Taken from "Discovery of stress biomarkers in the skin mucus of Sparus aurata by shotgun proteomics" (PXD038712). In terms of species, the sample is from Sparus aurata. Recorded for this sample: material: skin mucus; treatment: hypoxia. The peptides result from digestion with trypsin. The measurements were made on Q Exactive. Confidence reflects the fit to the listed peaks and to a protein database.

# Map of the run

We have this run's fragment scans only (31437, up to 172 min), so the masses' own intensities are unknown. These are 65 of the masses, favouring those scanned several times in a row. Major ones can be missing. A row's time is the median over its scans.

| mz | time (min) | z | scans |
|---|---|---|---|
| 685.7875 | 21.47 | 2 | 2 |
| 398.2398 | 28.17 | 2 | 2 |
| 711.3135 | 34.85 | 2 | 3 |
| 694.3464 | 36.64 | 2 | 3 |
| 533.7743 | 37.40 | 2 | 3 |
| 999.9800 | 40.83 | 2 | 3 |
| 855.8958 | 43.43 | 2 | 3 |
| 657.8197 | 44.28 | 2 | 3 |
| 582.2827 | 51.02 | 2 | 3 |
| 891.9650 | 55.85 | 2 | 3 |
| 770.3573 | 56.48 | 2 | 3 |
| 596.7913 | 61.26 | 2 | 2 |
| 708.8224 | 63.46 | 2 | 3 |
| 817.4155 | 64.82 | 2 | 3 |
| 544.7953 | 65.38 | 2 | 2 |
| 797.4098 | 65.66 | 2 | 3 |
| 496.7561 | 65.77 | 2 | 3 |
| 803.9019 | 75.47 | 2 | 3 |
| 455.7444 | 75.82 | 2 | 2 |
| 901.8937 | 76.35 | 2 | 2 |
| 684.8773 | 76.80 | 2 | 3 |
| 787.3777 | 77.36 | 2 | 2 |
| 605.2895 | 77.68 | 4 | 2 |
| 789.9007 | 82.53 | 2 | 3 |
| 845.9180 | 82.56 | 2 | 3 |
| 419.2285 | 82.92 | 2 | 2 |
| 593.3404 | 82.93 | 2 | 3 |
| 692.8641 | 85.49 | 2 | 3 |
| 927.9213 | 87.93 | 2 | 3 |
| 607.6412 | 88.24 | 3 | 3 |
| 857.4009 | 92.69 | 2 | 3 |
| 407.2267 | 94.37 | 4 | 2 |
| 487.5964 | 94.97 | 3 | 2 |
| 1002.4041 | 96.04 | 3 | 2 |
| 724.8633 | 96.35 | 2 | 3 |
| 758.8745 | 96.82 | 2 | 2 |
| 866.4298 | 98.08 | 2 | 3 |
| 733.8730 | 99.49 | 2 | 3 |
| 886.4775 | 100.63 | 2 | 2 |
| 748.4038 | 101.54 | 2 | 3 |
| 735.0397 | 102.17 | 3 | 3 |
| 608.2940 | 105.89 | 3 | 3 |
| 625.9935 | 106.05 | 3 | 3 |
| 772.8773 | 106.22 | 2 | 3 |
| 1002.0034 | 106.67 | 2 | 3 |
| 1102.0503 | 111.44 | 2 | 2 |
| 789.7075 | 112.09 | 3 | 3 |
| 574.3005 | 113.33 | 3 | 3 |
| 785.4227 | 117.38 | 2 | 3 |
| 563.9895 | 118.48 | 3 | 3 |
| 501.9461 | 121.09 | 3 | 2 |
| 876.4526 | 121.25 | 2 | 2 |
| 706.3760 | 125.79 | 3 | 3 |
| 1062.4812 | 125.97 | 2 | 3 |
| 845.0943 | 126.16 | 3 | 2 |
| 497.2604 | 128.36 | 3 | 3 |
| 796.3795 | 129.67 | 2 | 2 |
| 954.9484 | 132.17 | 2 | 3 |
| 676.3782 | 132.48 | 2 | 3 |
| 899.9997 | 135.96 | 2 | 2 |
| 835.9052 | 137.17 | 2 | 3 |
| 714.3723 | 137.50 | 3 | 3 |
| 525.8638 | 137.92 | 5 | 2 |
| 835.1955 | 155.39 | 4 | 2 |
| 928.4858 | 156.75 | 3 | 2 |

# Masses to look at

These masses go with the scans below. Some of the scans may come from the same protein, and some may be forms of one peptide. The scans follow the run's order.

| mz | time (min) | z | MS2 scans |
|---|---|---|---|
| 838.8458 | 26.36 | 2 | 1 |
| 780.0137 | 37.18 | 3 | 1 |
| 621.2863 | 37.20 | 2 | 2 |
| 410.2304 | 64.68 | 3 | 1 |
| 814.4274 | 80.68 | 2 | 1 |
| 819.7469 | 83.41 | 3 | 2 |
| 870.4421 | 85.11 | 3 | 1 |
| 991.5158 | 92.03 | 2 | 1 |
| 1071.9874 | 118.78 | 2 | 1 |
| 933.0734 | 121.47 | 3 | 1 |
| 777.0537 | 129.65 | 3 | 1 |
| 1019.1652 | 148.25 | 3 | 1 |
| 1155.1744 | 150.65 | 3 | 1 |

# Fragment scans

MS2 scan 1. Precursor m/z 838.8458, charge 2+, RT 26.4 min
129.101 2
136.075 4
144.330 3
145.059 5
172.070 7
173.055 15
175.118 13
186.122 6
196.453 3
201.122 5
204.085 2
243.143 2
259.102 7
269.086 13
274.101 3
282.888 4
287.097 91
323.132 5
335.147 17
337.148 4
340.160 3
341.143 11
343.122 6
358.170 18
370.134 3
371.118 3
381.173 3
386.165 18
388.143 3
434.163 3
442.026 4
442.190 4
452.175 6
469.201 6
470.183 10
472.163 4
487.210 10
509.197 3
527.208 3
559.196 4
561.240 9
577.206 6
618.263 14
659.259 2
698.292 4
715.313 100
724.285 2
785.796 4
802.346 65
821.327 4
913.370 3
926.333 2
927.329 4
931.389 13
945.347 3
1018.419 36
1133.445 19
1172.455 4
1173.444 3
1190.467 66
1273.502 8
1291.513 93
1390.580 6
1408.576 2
Peptide: DGNVTGDSESPGPEC(+57.02)R 99%
Labelled peaks: y1 175.118, y2 335.147, y4 561.240, y5 618.263, y6 715.313, y7 802.346, y8 931.389, y9 1018.419, y10 1133.445, y11 1190.467, y12 1291.513, y13 1390.580, b2 173.055, b3 287.097, b4 386.165, b5 487.210, b7 659.259, y6-NH3 698.292, y8-H2O 913.370, y11-H2O 1172.455, y11-NH3 1173.444, y12-H2O 1273.502, b3-H2O 269.086, b5-H2O 469.201, b5-NH3 470.183, b6-NH3 527.208, a2 145.059, a3 259.102, a4 358.170, internal-GN 172.070, internal-VT 201.122, internal-TGD 274.101, internal-PGPE 381.173

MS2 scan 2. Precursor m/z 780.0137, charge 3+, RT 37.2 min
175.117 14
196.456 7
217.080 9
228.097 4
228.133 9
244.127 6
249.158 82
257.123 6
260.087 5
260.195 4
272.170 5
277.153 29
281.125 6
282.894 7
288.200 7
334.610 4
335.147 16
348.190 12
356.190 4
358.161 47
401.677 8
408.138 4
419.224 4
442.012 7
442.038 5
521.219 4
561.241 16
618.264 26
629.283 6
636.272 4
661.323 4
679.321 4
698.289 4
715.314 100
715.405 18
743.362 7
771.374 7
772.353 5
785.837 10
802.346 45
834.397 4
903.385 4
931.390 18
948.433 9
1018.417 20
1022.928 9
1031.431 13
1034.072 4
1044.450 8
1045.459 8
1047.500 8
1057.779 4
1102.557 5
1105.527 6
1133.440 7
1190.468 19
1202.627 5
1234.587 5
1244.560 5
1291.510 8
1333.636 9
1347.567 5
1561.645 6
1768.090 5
Relative to scan 1, the neutral mass is about 661.34 Da heavier. Recurring here: that scan's y5, y6, y7, y8, y9, y10, y11 and y12. Shifted by that mass: scan 1's b2 to 834.397 (b8 here), b3 to 948.433 (b9 here), b4 to 1047.500 (b10 here).
Peptide: YIAADKDGNVTGDSESPGPEC(+57.02)R 99%
Labelled peaks: y1 175.117, y2 335.147, y4 561.241, y4++ 281.125, y5 618.264, y6 715.314, y6++ 358.161, y7 802.346, y7++ 401.677, y8 931.390, y9 1018.417, y10 1133.440, y11 1190.468, y12 1291.510, y15 1561.645, y20++ 1031.431, b2 277.153, b3 348.190, b4 419.224, b8 834.397, b9 948.433, b10 1047.500, y6-NH3 698.289, y20-NH3++ 1022.928, a2 249.158, internal-SE 217.080, internal-DK 244.127, internal-GDS 260.087

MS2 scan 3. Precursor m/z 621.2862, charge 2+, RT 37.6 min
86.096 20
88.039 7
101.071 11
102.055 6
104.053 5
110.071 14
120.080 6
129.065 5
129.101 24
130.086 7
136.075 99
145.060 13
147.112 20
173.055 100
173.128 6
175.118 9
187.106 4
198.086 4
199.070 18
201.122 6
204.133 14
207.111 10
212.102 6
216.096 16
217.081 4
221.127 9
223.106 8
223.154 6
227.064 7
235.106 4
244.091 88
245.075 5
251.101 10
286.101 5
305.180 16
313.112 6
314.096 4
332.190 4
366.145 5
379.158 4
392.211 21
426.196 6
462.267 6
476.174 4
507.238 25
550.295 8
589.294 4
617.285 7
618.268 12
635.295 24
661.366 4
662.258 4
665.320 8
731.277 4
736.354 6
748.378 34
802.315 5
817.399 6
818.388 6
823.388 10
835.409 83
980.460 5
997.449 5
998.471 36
Peptide: DGAYSLQDSTGK 99%
Labelled peaks: y1 147.112, y2 204.133, y3 305.180, y4 392.211, y5 507.238, y6 635.295, y7 748.378, y8 835.409, y9 998.471, b2 173.055, b3 244.091, y1-H2O 129.101, y1-NH3 130.086, y2-NH3 187.106, y6-H2O 617.285, y6-NH3 618.268, y8-H2O 817.399, y8-NH3 818.388, y9-H2O 980.460, b5-H2O 476.174, a1 88.039, a2 145.060, a3 216.096, internal-GA 129.065, internal-SL-CO 173.128, internal-SL 201.122, internal-AY-CO 207.111, internal-YS-CO 223.106, internal-AY 235.106, internal-YS 251.101, internal-GAYS 379.158, imm. L/I 86.096, imm. Q 101.071, imm. Y 136.075

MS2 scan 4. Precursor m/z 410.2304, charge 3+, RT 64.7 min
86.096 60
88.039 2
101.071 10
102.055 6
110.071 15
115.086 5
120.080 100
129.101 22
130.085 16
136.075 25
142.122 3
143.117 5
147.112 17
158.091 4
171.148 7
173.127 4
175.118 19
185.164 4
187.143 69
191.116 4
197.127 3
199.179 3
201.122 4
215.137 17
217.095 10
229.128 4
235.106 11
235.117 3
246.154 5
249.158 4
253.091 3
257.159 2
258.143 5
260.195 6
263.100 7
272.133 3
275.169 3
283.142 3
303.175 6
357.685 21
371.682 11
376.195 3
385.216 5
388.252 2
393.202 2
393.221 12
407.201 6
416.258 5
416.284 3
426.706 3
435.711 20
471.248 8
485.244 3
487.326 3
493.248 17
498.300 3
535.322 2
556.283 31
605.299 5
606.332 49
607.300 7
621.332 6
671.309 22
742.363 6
Peptide: YLRGDHAGVLK 99%
Labelled peaks: y1 147.112, y2 260.195, y4 416.284, b5 605.299, b6 742.363, b6++ 371.682, b7++ 407.201, b8++ 435.711, b9++ 485.244, y1-H2O 129.101, y1-NH3 130.085, b8-H2O++ 426.706, a2 249.158, imm. L/I 86.096, imm. D 88.039, imm. H 110.071, imm. Y 136.075

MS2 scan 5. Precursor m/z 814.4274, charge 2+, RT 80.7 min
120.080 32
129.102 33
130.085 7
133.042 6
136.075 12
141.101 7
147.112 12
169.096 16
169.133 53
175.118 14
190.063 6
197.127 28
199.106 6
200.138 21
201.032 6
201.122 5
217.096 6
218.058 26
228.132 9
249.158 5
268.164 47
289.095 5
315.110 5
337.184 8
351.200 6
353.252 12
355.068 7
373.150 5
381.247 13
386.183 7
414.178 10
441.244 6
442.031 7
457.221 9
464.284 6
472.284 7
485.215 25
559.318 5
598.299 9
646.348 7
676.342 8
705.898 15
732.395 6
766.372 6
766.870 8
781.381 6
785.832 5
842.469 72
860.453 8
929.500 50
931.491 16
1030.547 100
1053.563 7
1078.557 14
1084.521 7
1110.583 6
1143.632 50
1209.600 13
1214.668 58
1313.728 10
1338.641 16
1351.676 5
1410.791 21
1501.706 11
Peptide: GC(+57.02)PVAITSPVSSPISR 99%
Labelled peaks: y1 175.118, y4 472.284, y5 559.318, y6 646.348, y8 842.469, y9 929.500, y10 1030.547, y11 1143.632, y12 1214.668, y13 1313.728, y14 1410.791, y14++ 705.898, b2 218.058, b3 315.110, b4 414.178, b5 485.215, b6 598.299, a2 190.063, a4 386.183, a5 457.221, internal-PV-CO 169.133, internal-PV 197.127, internal-IS 201.122, internal-PVA 268.164, internal-PVAI 381.247, imm. C(cam) 133.042

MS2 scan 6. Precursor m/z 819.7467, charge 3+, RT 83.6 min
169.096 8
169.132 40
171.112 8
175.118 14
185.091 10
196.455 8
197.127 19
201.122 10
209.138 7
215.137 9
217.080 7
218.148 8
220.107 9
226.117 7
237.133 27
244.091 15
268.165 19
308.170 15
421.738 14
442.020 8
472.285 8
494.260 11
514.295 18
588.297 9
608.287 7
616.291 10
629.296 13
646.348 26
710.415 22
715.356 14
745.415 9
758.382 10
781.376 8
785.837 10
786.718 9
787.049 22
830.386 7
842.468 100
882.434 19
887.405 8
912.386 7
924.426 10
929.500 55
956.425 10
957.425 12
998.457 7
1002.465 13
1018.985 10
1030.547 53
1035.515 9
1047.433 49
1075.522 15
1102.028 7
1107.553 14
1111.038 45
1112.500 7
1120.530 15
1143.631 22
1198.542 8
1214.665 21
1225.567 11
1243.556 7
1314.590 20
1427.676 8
Relative to scan 5, this peptide measures about 829.38 Da heavier. Recurring here: scan 5's y1, y4, y6, y8, y9, y10, y11 and y12. Moved by the same mass: that scan's b2 to 1047.433 (b10 here), b4 to 1243.556 (b12 here), b5 to 1314.590 (b13 here), b6 to 1427.676 (b14 here).
Peptide: KAEESAVDGC(+57.02)PVAITSPVSSPISR 99%
Labelled peaks: y1 175.118, y4 472.285, y6 646.348, y7 745.415, y8 842.468, y8++ 421.738, y9 929.500, y10 1030.547, y11 1143.631, y12 1214.665, b6 616.291, b7 715.356, b8 830.386, b9 887.405, b10 1047.433, b12 1243.556, b13 1314.590, b14 1427.676, y22-H2O++ 1120.530, a6 588.297, internal-PV-CO 169.132, internal-AV 171.112, internal-SP 185.091, internal-PV 197.127, internal-IS 201.122, internal-IT 215.137, internal-ES 217.080, internal-PVA 268.165

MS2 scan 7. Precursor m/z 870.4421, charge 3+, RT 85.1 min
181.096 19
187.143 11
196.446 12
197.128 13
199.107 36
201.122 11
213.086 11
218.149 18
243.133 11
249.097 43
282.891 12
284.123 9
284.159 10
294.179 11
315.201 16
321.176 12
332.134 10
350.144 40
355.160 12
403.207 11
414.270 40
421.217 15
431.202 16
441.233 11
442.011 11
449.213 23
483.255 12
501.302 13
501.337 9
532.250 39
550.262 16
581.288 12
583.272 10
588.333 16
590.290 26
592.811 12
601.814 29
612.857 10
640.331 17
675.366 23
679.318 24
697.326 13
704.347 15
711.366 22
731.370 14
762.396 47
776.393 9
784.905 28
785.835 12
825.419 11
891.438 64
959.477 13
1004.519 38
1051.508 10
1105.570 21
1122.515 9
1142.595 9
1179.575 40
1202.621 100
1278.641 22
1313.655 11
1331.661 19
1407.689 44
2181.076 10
Peptide: (-17.03)-QHTVTFKPDAAVEPTIESSSSPVAK 99%
Labelled peaks: y2 218.149, y4 414.270, y5 501.302, y6 588.333, y7 675.366, y8 762.396, y9 891.438, y10 1004.519, y11 1105.570, y12 1202.621, y12++ 601.814, y13 1331.661, b2 249.097, b3 350.144, b4 449.213, b5 550.262, b6 697.326, b7 825.419, b11 1179.575, b11++ 590.290, b12 1278.641, b13 1407.689, b13++ 704.347, y2-NH3 201.122, y12-H2O++ 592.811, y13-H2O 1313.655, b3-H2O 332.134, b4-H2O 431.202, b5-H2O 532.250, b6-H2O 679.318, b11-H2O++ 581.288, a4 421.217, internal-PT-H2O 181.096, internal-PV 197.128, internal-PT 199.107, internal-PD 213.086, internal-IE 243.133, internal-PDA 284.123, internal-SPV 284.159, internal-PDAA 355.160, internal-EPTI 441.233, internal-PDAAVE 583.272

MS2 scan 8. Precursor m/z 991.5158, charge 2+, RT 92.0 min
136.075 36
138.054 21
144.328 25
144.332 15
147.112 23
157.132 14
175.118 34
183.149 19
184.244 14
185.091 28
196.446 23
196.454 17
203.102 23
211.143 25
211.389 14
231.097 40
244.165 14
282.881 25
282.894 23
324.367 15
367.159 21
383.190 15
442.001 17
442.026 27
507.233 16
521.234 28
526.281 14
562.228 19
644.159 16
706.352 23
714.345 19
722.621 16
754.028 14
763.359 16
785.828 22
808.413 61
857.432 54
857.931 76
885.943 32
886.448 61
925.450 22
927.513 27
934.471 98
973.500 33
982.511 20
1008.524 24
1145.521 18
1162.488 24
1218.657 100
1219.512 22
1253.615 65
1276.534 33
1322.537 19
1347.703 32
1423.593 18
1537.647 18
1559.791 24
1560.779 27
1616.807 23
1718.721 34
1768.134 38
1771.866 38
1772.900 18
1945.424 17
Peptide: LPGPGPDEPITVSSTASLSR picked at isotope +1 99%
Labelled peaks: y1 175.118, y8 808.413, y10 1008.524, y12 1218.657, y15 1559.791, y16 1616.807, y17++ 857.432, y18++ 885.943, y19++ 934.471, b2 211.143, b8 763.359, b10 973.500, a2 183.149, internal-PGPD 367.159, internal-PGPGPD 521.234, y17++ isotope 857.931, y18++ isotope 886.448

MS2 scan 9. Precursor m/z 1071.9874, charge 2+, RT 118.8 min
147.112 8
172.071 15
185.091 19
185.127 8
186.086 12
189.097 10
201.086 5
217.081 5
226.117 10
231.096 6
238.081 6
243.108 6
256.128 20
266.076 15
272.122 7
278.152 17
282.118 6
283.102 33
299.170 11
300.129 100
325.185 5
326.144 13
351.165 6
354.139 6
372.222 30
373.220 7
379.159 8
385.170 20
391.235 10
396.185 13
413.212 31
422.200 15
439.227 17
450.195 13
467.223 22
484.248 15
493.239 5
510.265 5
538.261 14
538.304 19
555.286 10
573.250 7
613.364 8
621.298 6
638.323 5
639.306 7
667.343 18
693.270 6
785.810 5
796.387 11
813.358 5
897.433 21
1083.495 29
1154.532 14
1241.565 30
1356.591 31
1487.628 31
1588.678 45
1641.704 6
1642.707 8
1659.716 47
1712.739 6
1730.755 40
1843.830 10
Peptide: NGQLAATMDSAGETEEFIMK 99%
Labelled peaks: y1 147.112, y2 278.152, y3 391.235, y4 538.304, y5 667.343, y6 796.387, y7 897.433, y9 1083.495, y10 1154.532, y11 1241.565, y12 1356.591, y13 1487.628, y14 1588.678, y15 1659.716, y16 1730.755, y17 1843.830, b2 172.071, b3 300.129, b4 413.212, b5 484.248, b6 555.286, y15-H2O 1641.704, y16-H2O 1712.739, b3-H2O 282.118, b3-NH3 283.102, b4-NH3 396.185, b5-NH3 467.223, b6-NH3 538.261, b7-H2O 638.323, b7-NH3 639.306, internal-LA 185.127, internal-GQ 186.086, internal-ET 231.096, internal-GQL 299.170, y15-H2O isotope 1642.707

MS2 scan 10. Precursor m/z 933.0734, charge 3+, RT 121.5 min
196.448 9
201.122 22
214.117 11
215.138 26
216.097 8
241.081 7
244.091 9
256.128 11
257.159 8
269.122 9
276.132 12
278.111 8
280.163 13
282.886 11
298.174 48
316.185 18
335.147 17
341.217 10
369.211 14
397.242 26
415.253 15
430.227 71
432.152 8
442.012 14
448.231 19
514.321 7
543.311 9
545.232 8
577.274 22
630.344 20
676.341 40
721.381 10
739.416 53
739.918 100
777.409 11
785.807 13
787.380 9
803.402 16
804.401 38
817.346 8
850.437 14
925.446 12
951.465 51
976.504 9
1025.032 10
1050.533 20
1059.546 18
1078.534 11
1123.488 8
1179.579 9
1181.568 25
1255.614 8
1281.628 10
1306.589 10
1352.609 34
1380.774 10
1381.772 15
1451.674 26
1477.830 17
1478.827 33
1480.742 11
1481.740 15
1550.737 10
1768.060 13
Peptide: QGMDLSANQDEEGDQEVFQVEIC(+57.02)R 99%
Labelled peaks: y2 335.147, y3 448.231, y4 577.274, y5 676.341, y6 804.401, y7 951.465, y8 1050.533, y9 1179.579, b4 432.152, b5 545.232, b8 817.346

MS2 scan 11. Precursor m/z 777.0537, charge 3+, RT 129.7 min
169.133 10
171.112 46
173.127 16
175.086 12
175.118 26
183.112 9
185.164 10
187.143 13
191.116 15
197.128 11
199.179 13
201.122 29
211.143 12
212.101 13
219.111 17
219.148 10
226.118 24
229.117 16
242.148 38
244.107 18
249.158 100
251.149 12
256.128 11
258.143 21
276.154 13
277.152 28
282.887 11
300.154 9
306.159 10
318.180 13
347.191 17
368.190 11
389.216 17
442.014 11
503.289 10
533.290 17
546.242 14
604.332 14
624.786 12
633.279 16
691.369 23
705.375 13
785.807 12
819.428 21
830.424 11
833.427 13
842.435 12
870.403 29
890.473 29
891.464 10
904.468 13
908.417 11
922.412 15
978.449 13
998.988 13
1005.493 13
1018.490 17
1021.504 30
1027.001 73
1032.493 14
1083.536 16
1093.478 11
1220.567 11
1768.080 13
Peptide: YLGGTEDRIIC(+57.02)FAQTASVAEK 99%
Labelled peaks: y2 276.154, y3 347.191, y5 533.290, y6 604.332, y7 705.375, y8 833.427, y9 904.468, y19++ 1027.001, y20++ 1083.536, b2 277.152, b9 1005.493, y2-H2O 258.143, b19-H2O++ 1018.490, a2 249.158, internal-VAE 300.154

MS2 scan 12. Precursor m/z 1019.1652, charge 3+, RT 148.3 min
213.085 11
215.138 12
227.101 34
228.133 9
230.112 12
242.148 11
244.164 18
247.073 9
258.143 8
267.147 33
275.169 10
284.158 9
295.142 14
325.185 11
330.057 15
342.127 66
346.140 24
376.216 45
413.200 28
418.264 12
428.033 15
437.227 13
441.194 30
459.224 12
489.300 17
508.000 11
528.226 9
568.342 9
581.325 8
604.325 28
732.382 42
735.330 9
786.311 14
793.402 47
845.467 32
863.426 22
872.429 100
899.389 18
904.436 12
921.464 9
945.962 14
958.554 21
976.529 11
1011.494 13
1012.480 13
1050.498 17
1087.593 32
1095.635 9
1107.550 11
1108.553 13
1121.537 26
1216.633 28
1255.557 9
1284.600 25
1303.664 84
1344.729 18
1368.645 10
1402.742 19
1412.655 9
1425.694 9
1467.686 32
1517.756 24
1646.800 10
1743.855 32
Peptide: VSSAFQTYLTTVMTLQYAEQPDYSALK 90%
Labelled peaks: y4 418.264, y5 581.325, y7 793.402, y8 921.464, y9 1050.498, y10 1121.537, y11 1284.600, y12 1412.655, y8-NH3 904.436

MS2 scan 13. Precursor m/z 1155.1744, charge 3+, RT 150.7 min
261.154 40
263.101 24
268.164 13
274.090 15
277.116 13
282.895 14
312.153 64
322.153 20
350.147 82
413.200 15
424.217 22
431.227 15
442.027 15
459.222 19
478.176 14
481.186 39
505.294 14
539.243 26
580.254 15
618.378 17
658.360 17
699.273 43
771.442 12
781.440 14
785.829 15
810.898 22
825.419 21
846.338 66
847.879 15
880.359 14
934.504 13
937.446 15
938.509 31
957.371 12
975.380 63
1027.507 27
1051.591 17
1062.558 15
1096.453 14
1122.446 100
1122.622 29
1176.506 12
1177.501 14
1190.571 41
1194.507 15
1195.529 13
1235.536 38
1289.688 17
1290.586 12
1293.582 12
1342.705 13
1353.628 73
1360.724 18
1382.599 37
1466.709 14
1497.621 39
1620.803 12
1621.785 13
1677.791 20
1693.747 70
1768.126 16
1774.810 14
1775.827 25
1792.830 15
Peptide: YWMVGNEQSVVSSSDTPVDFLFEFC(+57.02)DYNK 99%
Labelled peaks: y2 261.154, y3 424.217, y4 539.243, y5 699.273, y6 846.338, y7 975.380, y8 1122.446, y9 1235.536, y10 1382.599, y11 1497.621, y13 1693.747, b2 350.147, b3 481.186, b4 580.254, b7 880.359, b10 1194.507, b11 1293.582, y7-H2O 957.371, b10-H2O 1176.506, a2 322.153, internal-DF 263.101, internal-FE 277.116, internal-PVD 312.153, internal-DTPV 413.200, internal-PVDF 459.222, b10-H2O isotope 1177.501

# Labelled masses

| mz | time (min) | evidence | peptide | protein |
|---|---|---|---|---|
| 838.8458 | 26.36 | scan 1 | DGNVTGDSESPGPEC(+57.02)R | FSCN1 |
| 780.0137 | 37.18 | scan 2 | YIAADKDGNVTGDSESPGPEC(+57.02)R | FSCN1 |
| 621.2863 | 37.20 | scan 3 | DGAYSLQDSTGK | FSCN1 |
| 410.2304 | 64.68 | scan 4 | YLRGDHAGVLK | FSCN1 |
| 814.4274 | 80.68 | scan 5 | GC(+57.02)PVAITSPVSSPISR | vrk3 |
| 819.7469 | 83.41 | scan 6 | KAEESAVDGC(+57.02)PVAITSPVSSPISR | vrk3 |
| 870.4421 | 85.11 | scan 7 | (-17.03)-QHTVTFKPDAAVEPTIESSSSPVAK | vrk3 |
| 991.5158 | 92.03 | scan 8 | LPGPGPDEPITVSSTASLSR picked at isotope +1 | vrk3 |
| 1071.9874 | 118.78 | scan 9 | NGQLAATMDSAGETEEFIMK | FSCN1 |
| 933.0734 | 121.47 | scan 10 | QGMDLSANQDEEGDQEVFQVEIC(+57.02)R | FSCN1 |
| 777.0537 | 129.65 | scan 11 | YLGGTEDRIIC(+57.02)FAQTASVAEK | FSCN1 |
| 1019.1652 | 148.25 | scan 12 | VSSAFQTYLTTVMTLQYAEQPDYSALK | vrk3 |
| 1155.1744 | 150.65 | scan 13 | YWMVGNEQSVVSSSDTPVDFLFEFC(+57.02)DYNK | FSCN1 |

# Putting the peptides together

- Scans 1, 2, 3, 4, 9, 10, 11 and 13: 8 peptides of Fascin (FSCN1, A0A671WDE7). These scans cover residues 72-93, 114-134, 279-302, 362-381, 422-462 and 473-483 of its 497 residues.
- Scans 5, 6, 7, 8 and 12: 5 peptides of VRK serine/threonine kinase 3 (vrk3, A0A671YKY3). These scans cover residues 27-46, 140-164, 196-219 and 509-535 of its 566 residues.